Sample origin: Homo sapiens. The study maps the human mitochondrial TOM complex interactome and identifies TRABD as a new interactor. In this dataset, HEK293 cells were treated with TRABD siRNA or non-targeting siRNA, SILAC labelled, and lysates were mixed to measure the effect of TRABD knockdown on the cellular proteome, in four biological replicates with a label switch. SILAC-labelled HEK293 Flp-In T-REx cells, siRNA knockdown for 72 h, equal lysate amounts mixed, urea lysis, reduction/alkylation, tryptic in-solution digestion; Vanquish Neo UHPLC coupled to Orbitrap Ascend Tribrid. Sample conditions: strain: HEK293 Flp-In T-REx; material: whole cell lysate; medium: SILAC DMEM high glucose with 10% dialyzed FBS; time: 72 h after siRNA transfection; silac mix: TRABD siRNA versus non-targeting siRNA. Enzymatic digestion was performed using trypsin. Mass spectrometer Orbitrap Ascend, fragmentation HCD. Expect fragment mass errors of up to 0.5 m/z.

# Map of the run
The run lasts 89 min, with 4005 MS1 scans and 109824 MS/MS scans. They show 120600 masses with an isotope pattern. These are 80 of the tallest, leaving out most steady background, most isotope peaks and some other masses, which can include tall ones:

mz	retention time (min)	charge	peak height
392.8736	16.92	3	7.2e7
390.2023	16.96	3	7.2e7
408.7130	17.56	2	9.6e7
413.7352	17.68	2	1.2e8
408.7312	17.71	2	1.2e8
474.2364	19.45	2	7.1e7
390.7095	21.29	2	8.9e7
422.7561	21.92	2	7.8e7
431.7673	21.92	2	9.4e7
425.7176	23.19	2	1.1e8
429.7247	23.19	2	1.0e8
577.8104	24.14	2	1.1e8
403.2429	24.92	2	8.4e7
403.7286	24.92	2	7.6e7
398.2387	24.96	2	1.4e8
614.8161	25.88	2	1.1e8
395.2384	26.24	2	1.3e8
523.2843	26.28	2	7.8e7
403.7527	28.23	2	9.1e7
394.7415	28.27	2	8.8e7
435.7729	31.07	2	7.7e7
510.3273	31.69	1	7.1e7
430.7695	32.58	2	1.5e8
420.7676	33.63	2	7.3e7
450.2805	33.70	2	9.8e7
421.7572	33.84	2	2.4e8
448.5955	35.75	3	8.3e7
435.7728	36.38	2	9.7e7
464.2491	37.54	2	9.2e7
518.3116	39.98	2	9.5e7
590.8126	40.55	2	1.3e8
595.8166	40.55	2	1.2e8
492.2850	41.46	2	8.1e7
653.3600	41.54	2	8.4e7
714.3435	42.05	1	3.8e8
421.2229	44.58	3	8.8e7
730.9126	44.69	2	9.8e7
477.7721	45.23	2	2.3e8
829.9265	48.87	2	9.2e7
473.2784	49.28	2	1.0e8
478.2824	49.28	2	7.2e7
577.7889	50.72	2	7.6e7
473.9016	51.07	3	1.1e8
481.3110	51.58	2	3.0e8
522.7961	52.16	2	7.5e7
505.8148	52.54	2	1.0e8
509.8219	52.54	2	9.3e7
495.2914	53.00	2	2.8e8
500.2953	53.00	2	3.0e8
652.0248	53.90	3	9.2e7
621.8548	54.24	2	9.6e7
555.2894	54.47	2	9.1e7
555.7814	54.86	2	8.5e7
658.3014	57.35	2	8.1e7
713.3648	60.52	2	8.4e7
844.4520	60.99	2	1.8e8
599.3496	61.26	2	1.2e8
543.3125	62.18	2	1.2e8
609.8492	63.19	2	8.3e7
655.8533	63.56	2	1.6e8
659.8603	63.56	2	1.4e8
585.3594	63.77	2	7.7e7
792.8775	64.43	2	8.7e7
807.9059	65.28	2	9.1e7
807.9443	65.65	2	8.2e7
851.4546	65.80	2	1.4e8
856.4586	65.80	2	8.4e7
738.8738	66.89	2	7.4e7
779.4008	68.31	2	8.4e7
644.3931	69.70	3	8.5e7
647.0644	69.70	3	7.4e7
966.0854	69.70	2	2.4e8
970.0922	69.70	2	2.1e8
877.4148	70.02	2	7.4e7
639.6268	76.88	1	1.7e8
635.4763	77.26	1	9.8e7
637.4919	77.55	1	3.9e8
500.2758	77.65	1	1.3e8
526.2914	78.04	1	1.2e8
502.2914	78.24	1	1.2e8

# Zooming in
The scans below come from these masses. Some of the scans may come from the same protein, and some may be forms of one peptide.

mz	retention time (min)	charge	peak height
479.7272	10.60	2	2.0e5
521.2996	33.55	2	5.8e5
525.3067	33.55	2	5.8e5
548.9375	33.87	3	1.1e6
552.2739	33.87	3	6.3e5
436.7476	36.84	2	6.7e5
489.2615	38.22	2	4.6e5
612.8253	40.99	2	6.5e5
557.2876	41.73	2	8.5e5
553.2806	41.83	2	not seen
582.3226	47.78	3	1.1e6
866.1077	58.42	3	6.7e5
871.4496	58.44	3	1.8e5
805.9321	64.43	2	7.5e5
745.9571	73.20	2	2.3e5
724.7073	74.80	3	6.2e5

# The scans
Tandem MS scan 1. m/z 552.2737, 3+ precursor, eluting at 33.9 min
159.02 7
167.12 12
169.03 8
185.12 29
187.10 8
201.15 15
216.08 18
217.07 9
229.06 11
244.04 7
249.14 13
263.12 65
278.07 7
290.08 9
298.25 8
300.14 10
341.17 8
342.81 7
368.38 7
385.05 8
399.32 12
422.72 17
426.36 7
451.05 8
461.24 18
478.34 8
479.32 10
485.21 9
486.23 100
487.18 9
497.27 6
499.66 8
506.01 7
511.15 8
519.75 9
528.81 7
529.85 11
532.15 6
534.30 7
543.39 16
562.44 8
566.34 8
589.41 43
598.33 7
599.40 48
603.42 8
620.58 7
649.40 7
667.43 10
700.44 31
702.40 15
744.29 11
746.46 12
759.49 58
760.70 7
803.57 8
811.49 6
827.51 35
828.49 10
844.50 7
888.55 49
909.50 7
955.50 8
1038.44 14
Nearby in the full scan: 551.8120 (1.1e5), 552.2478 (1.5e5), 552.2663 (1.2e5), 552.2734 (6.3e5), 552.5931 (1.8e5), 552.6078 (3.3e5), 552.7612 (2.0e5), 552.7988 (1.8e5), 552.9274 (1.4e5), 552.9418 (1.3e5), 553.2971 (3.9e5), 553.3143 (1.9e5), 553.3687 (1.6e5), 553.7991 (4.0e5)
Top hit: VELHSTC(cam)QTISVDR(+10)
How sure: almost certain, 99%
Alternatives: none
Source protein: Transcription elongation factor SPT5 (SUPT5H, O00267)
What each peak is: 167.12: y1-H2O+, 185.12: y1+, 201.15: a2+, 229.06: b2+, 300.14: y2+, 399.32: y3+, 461.24: b4-H2O+, 478.34: b8++, 479.32: b4+, 486.23: y4+, 487.18: y4+ 13C, 519.75: b9-H2O++ or y13+++, 528.81: b9++, 566.34: b5+, 599.40: y5+, 649.40: b6-H2O+, 667.43: b6+, 700.44: y6+, 811.49: y7-NH3+, 827.51: b7+, 955.50: b8+

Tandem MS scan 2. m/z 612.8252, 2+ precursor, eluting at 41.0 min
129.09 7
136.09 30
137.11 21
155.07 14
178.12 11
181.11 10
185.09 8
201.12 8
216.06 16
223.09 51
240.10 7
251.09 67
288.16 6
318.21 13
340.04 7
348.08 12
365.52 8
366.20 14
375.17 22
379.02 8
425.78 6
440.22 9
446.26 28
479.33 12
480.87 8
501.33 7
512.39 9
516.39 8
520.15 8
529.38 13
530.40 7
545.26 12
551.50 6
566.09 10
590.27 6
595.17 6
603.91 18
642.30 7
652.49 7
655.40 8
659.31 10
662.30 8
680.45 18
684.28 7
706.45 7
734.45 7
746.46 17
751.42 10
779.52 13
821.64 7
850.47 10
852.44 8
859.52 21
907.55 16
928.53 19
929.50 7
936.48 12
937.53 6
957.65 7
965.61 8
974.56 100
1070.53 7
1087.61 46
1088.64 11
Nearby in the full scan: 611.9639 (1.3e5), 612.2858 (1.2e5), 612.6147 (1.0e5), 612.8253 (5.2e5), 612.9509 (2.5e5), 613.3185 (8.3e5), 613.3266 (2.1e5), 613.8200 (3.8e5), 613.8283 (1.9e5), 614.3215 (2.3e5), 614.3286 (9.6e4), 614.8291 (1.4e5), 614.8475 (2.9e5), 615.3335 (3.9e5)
Top hit: HLDLSNVAGYK(+8)
How sure: almost certain, 99%
Alternatives: none
Source protein: Protein kinase C and casein kinase substrate in neurons protein 2 (PACSIN2, Q9UNF0)
What each peak is: 136.09: Y immonium, 155.07: y1+, 223.09: a2+, 251.09: b2+, 318.21: y2+, 366.20: b3+, 375.17: y3+, 425.78: b8++, 446.26: y4+, 479.33: b4+, 545.26: y5+, 603.91: precursor-H2O++, 642.30: y6-NH3+, 659.31: y6+, 662.30: b6-H2O+, 680.45: b6+, 746.46: y7+, 751.42: a7+, 779.52: b7+, 850.47: b8+, 859.52: y8+, 907.55: b9+, 974.56: y9+, 1070.53: b10+, 1087.61: y10+, 1088.64: y10+ 13C

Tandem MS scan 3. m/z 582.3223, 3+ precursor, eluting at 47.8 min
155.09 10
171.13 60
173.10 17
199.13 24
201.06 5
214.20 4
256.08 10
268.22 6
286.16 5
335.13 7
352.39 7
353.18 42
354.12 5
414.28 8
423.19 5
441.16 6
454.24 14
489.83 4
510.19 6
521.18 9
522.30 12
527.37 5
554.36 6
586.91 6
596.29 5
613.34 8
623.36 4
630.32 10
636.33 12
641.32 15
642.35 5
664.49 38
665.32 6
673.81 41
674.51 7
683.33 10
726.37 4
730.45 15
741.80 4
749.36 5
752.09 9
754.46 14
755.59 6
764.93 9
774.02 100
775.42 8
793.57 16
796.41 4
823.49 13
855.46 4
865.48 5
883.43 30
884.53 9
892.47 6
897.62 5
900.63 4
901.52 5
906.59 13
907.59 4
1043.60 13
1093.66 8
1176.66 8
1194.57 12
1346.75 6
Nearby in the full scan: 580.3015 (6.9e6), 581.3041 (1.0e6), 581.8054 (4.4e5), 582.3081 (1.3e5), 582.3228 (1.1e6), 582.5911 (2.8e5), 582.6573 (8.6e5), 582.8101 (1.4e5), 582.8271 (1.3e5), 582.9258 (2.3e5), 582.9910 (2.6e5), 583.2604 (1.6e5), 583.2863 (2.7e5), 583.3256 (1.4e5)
Top hit: VVSISSEHLEPITPTK(+8)
How sure: almost certain, 99%
Alternatives: none
Source protein: Transcription elongation factor SPT5 (SUPT5H, O00267)
What each peak is: 155.09: y1+, 171.13: a2+, 199.13: b2+, 256.08: y2+, 268.22: b3-H2O+, 286.16: b3+, 335.13: y3-H2O+, 353.18: y3+, 354.12: y3+ 13C, 454.24: y4+, 522.30: y9++, 586.91: y10++, 630.32: y11++, 664.49: y6+, 665.32: y6+ 13C, 673.81: y12++, 730.45: y13++, 764.93: y14-H2O++, 774.02: y14++, 775.42: y7-H2O+, 793.57: y7+, 796.41: b15++, 823.49: y15++, 906.59: y8+, 907.59: y8+ 13C, 1043.60: y9+, 1346.75: y12+

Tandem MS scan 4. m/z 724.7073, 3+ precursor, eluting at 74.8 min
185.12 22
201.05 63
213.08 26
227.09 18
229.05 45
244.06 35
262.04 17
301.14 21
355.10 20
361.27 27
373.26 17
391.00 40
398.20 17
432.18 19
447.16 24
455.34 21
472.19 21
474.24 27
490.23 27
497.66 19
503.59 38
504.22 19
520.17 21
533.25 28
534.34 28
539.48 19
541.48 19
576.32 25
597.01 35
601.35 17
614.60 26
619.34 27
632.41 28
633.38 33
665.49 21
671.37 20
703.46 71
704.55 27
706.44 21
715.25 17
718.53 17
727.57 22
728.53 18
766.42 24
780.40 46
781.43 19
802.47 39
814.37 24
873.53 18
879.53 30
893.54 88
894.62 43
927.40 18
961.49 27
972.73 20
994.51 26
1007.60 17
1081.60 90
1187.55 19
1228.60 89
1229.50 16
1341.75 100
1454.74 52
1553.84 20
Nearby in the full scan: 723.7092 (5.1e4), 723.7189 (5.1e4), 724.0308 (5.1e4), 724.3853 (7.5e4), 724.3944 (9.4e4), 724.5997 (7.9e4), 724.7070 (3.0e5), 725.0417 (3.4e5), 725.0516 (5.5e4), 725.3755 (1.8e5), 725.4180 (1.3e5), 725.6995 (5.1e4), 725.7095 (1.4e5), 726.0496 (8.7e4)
Top hit: VEENFVILFSDLTMHELK(+8)
How sure: almost certain, 99%
Alternatives: none
Source protein: Transcription elongation factor SPT5 (SUPT5H, O00267)
What each peak is: 201.05: a2+, 229.05: b2+, 361.27: y9+++, 472.19: b4+, 534.34: y4+, 541.48: y9++, 601.35: b5-H2O+, 619.34: b5+, 665.49: y5+, 671.37: y11++, 766.42: y6+, 814.37: b7-NH3+, 879.53: y7+, 972.73: y16++, 994.51: y8+, 1081.60: y9+, 1228.60: y10+, 1229.50: y10+ 13C, 1341.75: y11+, 1454.74: y12+, 1553.84: y13+

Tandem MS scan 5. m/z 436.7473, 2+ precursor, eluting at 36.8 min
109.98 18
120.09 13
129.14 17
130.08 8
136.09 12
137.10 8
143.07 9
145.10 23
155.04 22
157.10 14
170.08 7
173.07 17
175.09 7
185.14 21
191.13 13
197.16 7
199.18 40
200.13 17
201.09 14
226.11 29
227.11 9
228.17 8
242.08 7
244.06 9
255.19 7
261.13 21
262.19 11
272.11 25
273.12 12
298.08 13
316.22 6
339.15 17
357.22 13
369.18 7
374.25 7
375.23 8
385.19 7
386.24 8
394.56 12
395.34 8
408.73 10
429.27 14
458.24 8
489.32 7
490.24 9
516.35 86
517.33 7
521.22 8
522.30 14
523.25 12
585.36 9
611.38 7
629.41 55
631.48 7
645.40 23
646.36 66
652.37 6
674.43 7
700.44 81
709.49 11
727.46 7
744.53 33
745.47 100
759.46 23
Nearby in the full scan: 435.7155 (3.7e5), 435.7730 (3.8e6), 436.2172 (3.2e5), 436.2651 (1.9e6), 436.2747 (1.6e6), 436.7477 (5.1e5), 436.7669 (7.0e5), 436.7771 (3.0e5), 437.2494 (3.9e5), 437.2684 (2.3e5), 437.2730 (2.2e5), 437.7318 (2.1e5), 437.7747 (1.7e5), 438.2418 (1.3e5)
Top hit: ATAISLMR(+10)
How sure: almost certain, 99%
Alternatives: none
Source protein: Transcription elongation factor SPT5 (SUPT5H, O00267)
What each peak is: 145.10: a2+, 155.04: b2-H2O+, 173.07: b2+, 185.14: y1+, 226.11: b3-H2O+, 244.06: b3+, 298.08: y2-H2O+, 316.22: y2+, 339.15: b4-H2O+, 357.22: b4+, 429.27: y3+, 516.35: y4+, 517.33: y4+ 13C, 611.38: y5-H2O+, 629.41: y5+, 700.44: y6+

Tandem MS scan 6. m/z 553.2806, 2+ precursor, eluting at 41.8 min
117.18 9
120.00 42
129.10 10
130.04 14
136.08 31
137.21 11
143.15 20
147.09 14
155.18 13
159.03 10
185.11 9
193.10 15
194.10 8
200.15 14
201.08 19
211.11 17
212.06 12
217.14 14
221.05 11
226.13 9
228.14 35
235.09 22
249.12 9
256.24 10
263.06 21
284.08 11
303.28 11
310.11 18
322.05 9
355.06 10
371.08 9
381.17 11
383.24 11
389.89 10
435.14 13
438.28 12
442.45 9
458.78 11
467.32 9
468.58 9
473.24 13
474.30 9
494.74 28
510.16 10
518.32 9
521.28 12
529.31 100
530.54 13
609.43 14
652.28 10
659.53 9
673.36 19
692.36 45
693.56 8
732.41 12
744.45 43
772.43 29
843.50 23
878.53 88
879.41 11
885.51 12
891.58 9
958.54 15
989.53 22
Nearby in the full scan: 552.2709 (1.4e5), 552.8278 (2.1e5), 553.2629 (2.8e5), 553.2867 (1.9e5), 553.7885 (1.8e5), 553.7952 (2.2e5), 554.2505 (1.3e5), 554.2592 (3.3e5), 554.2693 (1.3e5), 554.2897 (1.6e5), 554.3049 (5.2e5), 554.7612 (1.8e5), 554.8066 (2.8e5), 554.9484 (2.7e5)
Top hit: GYIYVEAYK
How sure: highly likely, 90%
Alternatives: none
Source protein: Transcription elongation factor SPT5 (SUPT5H, O00267)
What each peak is: 129.10: y1-H2O+, 136.08: Y immonium, 147.09: y1+, 193.10: a2+, 221.05: b2+, 310.11: y2+, 381.17: y3+, 510.16: y4+, 609.43: y5+, 772.43: y6+, 885.51: y7+

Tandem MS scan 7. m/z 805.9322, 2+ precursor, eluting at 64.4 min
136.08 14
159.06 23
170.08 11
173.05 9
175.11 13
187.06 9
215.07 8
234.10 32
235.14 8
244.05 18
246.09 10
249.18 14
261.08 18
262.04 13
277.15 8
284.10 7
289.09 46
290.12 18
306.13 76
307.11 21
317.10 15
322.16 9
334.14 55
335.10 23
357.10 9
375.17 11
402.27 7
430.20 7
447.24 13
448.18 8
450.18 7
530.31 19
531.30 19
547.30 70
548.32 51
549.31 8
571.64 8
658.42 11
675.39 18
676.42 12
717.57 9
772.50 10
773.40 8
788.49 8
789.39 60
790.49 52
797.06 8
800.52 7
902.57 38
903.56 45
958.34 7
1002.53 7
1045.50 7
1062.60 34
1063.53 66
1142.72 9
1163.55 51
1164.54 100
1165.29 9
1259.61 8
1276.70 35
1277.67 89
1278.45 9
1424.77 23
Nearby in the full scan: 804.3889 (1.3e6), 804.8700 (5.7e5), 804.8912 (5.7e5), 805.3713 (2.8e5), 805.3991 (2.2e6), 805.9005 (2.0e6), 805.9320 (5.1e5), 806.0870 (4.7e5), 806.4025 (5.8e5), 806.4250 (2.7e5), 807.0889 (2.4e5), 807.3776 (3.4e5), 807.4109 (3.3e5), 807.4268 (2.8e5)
Top hit: LYSPSQIGAFVLM(cam)K
How sure: about even, 55%
Alternatives: LYSPSQIGAFVLMK(cam) [less likely, 5%]
Same sequence; the site is what is uncertain.
Source protein: Stress-70 protein, mitochondrial (HSPA9, P38646), if the peptide is right
What each peak is, taking the likeliest candidate: 136.08: Y immonium, 249.18: a2+, 277.15: b2+, 317.10: y2-H2O+, 430.20: y3-H2O+, 530.31: y4-NH3+ or b5-H2O+, 547.30: y4+, 658.42: b6-H2O+, 789.39: b7+, 797.06: precursor-H2O++, 1045.50: y9-H2O+, 1063.53: y9+, 1163.55: b11+, 1259.61: b12-NH3+, 1276.70: b12+

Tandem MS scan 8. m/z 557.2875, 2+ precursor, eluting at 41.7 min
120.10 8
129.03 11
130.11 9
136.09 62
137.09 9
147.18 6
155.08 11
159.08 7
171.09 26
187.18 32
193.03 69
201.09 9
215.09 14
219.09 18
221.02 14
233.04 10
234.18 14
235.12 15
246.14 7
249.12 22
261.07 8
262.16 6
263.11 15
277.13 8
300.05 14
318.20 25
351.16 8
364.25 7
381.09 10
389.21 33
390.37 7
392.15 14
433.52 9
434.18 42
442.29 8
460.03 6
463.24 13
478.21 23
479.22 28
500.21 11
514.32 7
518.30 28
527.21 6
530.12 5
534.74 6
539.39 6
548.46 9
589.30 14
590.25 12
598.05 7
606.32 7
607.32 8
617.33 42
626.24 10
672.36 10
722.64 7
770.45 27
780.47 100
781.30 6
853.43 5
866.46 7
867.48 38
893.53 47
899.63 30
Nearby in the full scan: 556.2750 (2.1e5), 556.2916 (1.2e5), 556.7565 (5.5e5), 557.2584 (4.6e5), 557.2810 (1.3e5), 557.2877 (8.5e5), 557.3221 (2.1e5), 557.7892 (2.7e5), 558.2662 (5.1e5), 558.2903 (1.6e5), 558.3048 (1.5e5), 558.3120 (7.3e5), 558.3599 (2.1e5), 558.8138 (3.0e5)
Relative to scan 6, the neutral mass is about 8.01 Da heavier. Recurring here: that scan's b2+. Shifted by that mass: scan 6's y1+ to 155.08, y2+ to 318.20, y3+ to 389.21, y4+ to 518.30, y5+ to 617.33.
Top hit: GYIYVEAYK(+8)
How sure: almost certain, 99%
Alternatives: none
Source protein: Transcription elongation factor SPT5 (SUPT5H, O00267)
What each peak is: 136.09: Y immonium, 155.08: y1+, 193.03: a2+, 221.02: b2+, 318.20: y2+, 389.21: y3+, 390.37: y3+ 13C, 479.22: b4-H2O+, 518.30: y4+, 548.46: precursor-H2O++, 617.33: y5+, 780.47: y6+, 781.30: y6+ 13C, 893.53: y7+

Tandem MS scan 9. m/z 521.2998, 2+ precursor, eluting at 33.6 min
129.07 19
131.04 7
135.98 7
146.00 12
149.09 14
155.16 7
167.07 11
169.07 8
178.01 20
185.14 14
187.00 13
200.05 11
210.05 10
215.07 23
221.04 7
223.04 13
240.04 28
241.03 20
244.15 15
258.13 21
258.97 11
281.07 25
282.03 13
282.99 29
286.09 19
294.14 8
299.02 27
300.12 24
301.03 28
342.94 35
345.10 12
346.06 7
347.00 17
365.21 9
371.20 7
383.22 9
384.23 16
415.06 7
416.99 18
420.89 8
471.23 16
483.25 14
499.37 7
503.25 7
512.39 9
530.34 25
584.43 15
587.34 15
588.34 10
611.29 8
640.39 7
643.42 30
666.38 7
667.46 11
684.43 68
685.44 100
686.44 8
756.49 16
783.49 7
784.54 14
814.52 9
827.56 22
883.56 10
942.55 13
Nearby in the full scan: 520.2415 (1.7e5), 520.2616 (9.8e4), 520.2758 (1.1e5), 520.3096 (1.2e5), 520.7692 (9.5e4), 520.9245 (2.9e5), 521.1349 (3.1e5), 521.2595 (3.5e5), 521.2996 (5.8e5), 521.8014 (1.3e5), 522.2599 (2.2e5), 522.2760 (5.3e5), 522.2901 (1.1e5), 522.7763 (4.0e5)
Top hit: VDALLSAQPK
How sure: highly likely, 90%
Alternatives: none
Source protein: UDP-glucose:glycoprotein glucosyltransferase 1 (UGGT1, Q9NYU2)
What each peak is: 129.07: y1-H2O+, 215.07: b2+, 244.15: y2+, 258.13: a3+, 286.09: b3+, 371.20: a4+, 530.34: y5+, 643.42: y6+, 756.49: y7+, 827.56: y8+, 942.55: y9+

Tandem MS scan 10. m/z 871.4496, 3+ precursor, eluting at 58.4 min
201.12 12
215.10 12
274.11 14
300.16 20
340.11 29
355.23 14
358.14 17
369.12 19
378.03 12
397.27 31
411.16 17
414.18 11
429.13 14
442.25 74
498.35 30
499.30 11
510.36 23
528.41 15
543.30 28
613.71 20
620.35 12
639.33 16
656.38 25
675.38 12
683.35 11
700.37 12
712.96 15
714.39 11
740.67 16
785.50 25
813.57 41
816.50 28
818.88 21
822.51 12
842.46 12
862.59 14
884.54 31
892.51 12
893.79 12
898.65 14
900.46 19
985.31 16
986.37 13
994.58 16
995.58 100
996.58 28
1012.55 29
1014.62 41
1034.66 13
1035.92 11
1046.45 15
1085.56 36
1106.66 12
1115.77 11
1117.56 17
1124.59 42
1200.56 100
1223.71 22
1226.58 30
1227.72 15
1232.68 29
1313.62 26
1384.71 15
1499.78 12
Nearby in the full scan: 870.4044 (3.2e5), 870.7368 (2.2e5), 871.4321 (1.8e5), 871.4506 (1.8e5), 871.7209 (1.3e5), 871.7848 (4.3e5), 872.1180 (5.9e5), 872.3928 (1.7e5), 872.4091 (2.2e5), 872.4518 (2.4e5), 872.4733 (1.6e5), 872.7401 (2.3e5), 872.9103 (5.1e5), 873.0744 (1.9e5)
Top hit: GIYK(+8)DDIAQVDYVEPSQNTISLK(+8)
How sure: almost certain, 99%
Alternatives: none
Source protein: Transcription elongation factor SPT5 (SUPT5H, O00267)
What each peak is: 355.23: y3+, 498.35: y9++, 613.71: b11++, 683.35: y6+ or b6-NH3+, 700.37: b6+, 785.50: a7+, 813.57: b7+, 884.54: b8+, 898.65: y8+, 900.46: y16++, 994.58: b9-H2O+, 995.58: y9+, 996.58: y9+ 13C, 1012.55: b9+, 1014.62: y18++, 1106.66: y10-H2O+, 1124.59: y10+, 1223.71: y11+, 1226.58: b11+, 1227.72: b11+ 13C

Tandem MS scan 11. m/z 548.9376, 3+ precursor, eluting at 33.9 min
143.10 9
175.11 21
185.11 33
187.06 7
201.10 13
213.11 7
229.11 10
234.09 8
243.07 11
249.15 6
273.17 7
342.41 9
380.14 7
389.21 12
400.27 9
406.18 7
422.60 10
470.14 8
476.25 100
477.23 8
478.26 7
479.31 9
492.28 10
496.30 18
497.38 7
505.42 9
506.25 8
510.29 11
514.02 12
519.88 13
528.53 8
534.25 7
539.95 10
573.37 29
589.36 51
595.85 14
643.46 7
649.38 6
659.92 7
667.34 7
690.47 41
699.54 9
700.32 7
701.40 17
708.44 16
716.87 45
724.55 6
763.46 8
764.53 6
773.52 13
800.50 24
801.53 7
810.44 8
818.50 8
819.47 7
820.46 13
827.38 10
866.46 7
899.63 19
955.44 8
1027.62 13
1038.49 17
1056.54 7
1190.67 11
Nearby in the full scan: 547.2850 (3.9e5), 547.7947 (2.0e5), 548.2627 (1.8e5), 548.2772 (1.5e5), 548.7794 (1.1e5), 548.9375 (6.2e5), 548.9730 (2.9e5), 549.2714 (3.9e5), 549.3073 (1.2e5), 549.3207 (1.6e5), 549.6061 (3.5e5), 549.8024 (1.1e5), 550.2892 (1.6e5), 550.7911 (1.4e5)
Compared with scan 1, the neutral mass is about 10.01 Da lighter. Recurring here: scan 1's b2+, b4+, b6+, b7+ and b8+. Shifted by that mass: scan 1's y1+ to 175.11, y3+ to 389.21, y4+ to 476.25, y5+ to 589.36, y6+ to 690.47.
Top hit: VELHSTC(cam)QTISVDR
How sure: almost certain, 99%
Alternatives: none
Source protein: Transcription elongation factor SPT5 (SUPT5H, O00267)
What each peak is: 175.11: y1+, 201.10: a2+, 229.11: b2+, 273.17: y2-NH3+, 389.21: y3+, 476.25: y4+, 477.23: y4+ 13C, 479.31: b4+, 519.88: b9-H2O++, 589.36: y5+, 643.46: y11-H2O++, 649.38: b6-H2O+, 667.34: b6+, 690.47: y6+, 773.52: y13++, 818.50: y7+, 827.38: b7+, 955.44: b8+, 1038.49: b9-H2O+, 1056.54: b9+

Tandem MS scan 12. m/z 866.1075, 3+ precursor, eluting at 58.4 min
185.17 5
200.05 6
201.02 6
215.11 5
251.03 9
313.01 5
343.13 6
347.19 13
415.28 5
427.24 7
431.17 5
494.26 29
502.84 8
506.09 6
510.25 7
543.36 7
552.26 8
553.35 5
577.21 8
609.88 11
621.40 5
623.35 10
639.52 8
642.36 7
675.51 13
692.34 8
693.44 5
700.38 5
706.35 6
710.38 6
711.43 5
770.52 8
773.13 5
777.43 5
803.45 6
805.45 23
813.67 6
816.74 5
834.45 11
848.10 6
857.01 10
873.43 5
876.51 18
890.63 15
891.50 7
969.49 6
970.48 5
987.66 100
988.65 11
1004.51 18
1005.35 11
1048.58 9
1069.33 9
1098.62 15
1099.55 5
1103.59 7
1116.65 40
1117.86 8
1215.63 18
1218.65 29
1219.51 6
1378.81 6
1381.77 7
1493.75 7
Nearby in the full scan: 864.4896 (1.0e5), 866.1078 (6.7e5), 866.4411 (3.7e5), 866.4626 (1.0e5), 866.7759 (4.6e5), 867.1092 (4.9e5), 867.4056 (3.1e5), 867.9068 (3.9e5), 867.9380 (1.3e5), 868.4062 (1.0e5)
Top hit: GIYKDDIAQVDYVEPSQNTISLK
How sure: almost certain, 99%
Alternatives: none
Source protein: Transcription elongation factor SPT5 (SUPT5H, O00267)
What each peak is: 347.19: y3+, 502.84: b9++, 543.36: y5-H2O+, 577.21: b5+, 609.88: b11++, 675.51: y6+, 692.34: b6+, 777.43: a7+, 803.45: y7+, 805.45: b7+ or b14++, 873.43: y8-NH3+, 876.51: b8+, 890.63: y8+, 891.50: y8+ 13C, 969.49: y9-H2O+, 970.48: y9-H2O+ 13C, 987.66: y9+, 988.65: y9+ 13C, 1004.51: b9+, 1005.35: b9+ 13C, 1069.33: b19++, 1098.62: y10-H2O+, 1099.55: y10-H2O+ 13C, 1103.59: b10+, 1116.65: y10+, 1215.63: y11+, 1218.65: b11+, 1219.51: b11+ 13C, 1378.81: y12+, 1381.77: b12+, 1493.75: y13+

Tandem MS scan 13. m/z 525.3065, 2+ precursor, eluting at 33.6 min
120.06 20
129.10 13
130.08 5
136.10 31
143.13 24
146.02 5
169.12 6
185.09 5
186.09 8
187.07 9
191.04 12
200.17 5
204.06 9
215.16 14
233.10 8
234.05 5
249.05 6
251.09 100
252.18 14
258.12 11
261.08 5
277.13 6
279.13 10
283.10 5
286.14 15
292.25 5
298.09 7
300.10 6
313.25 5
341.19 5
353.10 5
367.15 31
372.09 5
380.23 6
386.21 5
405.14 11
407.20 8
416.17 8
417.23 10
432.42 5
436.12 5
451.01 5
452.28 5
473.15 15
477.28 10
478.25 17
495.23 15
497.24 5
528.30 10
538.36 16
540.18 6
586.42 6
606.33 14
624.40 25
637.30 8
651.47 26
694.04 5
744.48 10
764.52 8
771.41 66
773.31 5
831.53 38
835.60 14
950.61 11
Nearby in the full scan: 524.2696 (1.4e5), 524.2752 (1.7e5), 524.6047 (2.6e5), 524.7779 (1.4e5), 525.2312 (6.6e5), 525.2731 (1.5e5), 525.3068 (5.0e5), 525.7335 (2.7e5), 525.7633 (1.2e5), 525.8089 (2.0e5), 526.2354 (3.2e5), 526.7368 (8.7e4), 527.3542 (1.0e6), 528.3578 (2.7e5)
Against scan 9, this peptide measures about 8.01 Da heavier. Shared peaks include that scan's b2+ and b3+. Shifted by that mass: scan 9's y5+ to 538.36, y6+ to 651.47, y7+ to 764.52, y8+ to 835.60, y9+ to 950.61.
Top hit: VDALLSAQPK(+8)
How sure: highly likely, 90%
Alternatives: none
Source protein: UDP-glucose:glycoprotein glucosyltransferase 1 (UGGT1, Q9NYU2)
What each peak is: 187.07: a2+, 215.16: b2+, 258.12: a3+, 286.14: b3+, 380.23: y3+, 538.36: y5+, 651.47: y6+, 764.52: y7+, 835.60: y8+, 950.61: y9+

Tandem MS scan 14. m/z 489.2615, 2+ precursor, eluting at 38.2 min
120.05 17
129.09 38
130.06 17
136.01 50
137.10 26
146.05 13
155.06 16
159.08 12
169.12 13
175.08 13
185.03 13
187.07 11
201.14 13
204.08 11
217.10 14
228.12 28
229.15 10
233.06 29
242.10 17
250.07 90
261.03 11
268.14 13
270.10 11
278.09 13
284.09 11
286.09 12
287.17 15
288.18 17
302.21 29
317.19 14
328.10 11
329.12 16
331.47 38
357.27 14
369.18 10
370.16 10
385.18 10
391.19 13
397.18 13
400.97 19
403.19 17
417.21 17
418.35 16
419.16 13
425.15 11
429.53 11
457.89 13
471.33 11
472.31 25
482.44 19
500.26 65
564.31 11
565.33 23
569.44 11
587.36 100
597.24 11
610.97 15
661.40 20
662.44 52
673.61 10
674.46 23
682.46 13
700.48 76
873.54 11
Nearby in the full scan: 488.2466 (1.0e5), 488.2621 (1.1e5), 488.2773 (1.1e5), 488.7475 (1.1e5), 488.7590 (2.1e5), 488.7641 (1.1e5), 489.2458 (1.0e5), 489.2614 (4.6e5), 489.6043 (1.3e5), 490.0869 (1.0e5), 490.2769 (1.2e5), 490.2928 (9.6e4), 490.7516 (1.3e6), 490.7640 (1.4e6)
Top hit: NYLSPTFK(+8)
How sure: almost certain, 99%
Alternatives: none
Source protein: UDP-glucose:glycoprotein glucosyltransferase 1 (UGGT1, Q9NYU2) (or a close relative)
What each peak is: 120.05: F immonium, 136.01: Y immonium, 155.06: y1+, 250.07: a2+, 261.03: b2-NH3+, 278.09: b2+, 302.21: y2+, 391.19: b3+, 403.19: y3+, 500.26: y4+, 587.36: y5+, 682.46: y6-H2O+, 700.48: y6+

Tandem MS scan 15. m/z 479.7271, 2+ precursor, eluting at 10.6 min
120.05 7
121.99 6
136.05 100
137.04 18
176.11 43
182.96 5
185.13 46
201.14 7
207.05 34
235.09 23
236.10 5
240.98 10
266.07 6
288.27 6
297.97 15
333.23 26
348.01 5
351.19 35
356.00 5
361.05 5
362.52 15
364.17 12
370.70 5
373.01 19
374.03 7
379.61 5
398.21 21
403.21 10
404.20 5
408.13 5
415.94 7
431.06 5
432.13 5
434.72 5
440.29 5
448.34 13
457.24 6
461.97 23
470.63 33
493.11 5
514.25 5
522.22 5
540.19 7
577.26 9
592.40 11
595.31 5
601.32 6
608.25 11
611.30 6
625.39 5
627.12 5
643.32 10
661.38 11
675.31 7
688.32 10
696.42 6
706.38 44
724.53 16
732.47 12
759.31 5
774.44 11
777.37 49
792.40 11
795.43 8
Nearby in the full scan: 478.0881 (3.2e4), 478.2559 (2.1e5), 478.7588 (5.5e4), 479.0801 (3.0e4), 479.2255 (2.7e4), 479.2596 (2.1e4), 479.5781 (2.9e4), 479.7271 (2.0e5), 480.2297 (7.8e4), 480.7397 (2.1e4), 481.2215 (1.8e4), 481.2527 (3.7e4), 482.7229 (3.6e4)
Top hit: YAEEDR(+10)R(+10)
How sure: almost certain, 99%
Alternatives: none
Source protein: Stress-70 protein, mitochondrial (HSPA9, P38646)
What each peak is: 185.13: y1+, 207.05: a2+, 235.09: b2+, 333.23: y2-H2O+, 351.19: y2+, 364.17: b3+, 398.21: y6++, 448.34: y3-H2O+, 470.63: precursor-H2O++, 493.11: b4+, 577.26: y4-H2O+, 595.31: y4+, 608.25: b5+, 774.44: b6+, 795.43: y6+

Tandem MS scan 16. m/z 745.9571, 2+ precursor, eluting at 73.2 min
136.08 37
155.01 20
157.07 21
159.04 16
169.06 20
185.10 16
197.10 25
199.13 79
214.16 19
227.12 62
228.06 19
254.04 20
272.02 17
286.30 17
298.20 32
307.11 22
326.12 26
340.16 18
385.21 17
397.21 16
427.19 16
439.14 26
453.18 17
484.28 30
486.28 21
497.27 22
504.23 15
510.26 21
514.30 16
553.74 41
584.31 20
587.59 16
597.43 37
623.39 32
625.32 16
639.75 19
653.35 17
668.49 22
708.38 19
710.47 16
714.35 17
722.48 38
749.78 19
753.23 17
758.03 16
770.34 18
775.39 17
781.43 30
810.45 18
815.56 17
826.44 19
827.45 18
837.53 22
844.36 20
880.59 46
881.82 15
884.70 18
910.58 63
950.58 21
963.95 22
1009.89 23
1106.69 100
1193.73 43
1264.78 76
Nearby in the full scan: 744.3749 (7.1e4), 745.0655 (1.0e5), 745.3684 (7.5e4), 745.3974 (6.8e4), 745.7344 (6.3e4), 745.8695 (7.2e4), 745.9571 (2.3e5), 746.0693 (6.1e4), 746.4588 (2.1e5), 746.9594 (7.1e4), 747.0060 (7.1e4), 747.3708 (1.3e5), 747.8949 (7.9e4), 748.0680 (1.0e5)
Top hit: ILASPVELALVVMK(+8)
How sure: almost certain, 99%
Alternatives: none
Source protein: UDP-glucose:glycoprotein glucosyltransferase 1 (UGGT1, Q9NYU2)
What each peak is: 155.01: y1+, 199.13: a2+, 227.12: b2+, 286.30: y2+, 298.20: b3+, 385.21: y3+ or b4+, 484.28: y4+, 553.74: y10++, 597.43: y5+, 668.49: y6+, 710.47: b7+, 781.43: y7+, 910.58: y8+, 1106.69: y10+, 1193.73: y11+, 1264.78: y12+

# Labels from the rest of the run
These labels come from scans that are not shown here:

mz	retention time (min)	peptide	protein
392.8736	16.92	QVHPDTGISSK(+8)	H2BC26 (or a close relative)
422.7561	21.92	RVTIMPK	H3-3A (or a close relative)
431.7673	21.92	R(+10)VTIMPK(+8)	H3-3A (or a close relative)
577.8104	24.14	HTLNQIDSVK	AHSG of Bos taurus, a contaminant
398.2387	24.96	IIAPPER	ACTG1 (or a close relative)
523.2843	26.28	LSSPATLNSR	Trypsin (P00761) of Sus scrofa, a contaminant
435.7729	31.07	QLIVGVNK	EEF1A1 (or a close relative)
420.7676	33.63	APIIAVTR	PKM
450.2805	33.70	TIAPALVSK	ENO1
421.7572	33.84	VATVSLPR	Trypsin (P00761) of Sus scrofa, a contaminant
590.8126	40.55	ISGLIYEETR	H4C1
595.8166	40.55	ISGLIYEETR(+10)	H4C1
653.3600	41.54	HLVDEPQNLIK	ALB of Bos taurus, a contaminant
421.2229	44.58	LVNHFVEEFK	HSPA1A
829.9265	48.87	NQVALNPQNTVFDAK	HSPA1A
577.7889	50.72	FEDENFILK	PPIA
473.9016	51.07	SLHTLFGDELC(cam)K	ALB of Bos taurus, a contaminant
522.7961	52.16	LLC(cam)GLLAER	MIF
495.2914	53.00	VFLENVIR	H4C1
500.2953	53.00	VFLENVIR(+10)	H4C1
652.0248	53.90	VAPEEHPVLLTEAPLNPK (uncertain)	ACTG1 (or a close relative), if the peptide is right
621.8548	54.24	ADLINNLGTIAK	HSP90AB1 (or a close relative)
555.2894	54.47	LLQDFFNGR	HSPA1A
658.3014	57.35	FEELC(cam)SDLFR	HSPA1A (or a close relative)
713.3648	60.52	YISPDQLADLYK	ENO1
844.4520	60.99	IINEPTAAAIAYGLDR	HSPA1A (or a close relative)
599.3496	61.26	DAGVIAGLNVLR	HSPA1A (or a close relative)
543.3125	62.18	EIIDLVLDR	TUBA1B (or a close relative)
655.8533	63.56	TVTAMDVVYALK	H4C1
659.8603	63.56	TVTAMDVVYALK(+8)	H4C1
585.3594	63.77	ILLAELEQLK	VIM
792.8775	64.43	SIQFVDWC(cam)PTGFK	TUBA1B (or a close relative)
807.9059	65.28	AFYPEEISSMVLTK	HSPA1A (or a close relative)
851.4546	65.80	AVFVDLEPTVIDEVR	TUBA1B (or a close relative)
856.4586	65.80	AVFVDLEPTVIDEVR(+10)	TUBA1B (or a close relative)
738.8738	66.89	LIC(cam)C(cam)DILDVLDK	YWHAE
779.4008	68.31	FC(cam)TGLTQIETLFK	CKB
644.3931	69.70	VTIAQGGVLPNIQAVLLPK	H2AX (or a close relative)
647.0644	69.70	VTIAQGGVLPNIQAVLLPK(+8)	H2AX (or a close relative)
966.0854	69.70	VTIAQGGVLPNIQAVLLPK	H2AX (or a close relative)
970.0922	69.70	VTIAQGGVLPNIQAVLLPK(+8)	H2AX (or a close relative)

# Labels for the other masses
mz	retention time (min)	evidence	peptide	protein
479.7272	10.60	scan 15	YAEEDR(+10)R(+10)	HSPA9
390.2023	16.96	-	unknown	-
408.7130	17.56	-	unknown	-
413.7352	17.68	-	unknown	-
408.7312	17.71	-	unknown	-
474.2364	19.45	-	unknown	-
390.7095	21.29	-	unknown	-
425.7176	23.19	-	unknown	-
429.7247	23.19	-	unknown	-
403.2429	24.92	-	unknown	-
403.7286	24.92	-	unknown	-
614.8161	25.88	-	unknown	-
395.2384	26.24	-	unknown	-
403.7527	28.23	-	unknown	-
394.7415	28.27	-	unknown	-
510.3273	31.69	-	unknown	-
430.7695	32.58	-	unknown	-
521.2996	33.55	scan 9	VDALLSAQPK	UGGT1
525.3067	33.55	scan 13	VDALLSAQPK(+8)	UGGT1
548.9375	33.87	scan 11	VELHSTC(cam)QTISVDR	SUPT5H
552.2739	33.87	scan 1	VELHSTC(cam)QTISVDR(+10)	SUPT5H
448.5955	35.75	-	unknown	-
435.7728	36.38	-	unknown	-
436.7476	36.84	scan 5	ATAISLMR(+10)	SUPT5H
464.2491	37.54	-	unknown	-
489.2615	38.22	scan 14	NYLSPTFK(+8)	UGGT1 (or a close relative)
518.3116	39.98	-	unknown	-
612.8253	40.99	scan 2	HLDLSNVAGYK(+8)	PACSIN2
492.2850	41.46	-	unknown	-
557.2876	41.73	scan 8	GYIYVEAYK(+8)	SUPT5H
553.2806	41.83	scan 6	GYIYVEAYK	SUPT5H
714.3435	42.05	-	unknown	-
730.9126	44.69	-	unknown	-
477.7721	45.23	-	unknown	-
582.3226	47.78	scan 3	VVSISSEHLEPITPTK(+8)	SUPT5H
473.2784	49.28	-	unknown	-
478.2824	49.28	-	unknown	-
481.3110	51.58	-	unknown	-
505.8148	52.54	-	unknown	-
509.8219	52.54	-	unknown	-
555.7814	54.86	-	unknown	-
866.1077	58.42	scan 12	GIYKDDIAQVDYVEPSQNTISLK	SUPT5H
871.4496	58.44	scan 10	GIYK(+8)DDIAQVDYVEPSQNTISLK(+8)	SUPT5H
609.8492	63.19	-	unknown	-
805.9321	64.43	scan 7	LYSPSQIGAFVLM(cam)K (uncertain)	HSPA9, if the peptide is right
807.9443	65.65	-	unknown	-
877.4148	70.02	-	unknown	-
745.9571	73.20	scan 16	ILASPVELALVVMK(+8)	UGGT1
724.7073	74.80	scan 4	VEENFVILFSDLTMHELK(+8)	SUPT5H
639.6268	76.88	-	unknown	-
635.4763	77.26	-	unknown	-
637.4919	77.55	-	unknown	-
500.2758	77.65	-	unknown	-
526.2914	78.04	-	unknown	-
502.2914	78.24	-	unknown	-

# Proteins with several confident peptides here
- Scans 1, 3, 4, 5, 6, 8, 10, 11 and 12: 6 peptides of Transcription elongation factor SPT5 (SUPT5H, O00267). These scans cover residues 191-198, 223-231, 284-306, 495-512, 734-747 and 1022-1037 of its 1087 residues.
- Scans 9, 13, 14 and 16: 3 peptides of UDP-glucose:glycoprotein glucosyltransferase 1 (UGGT1, Q9NYU2). These scans cover residues 334-347, 950-959 and 1293-1300 of its 1555 residues. 1 of the peptides could also come from a close relative.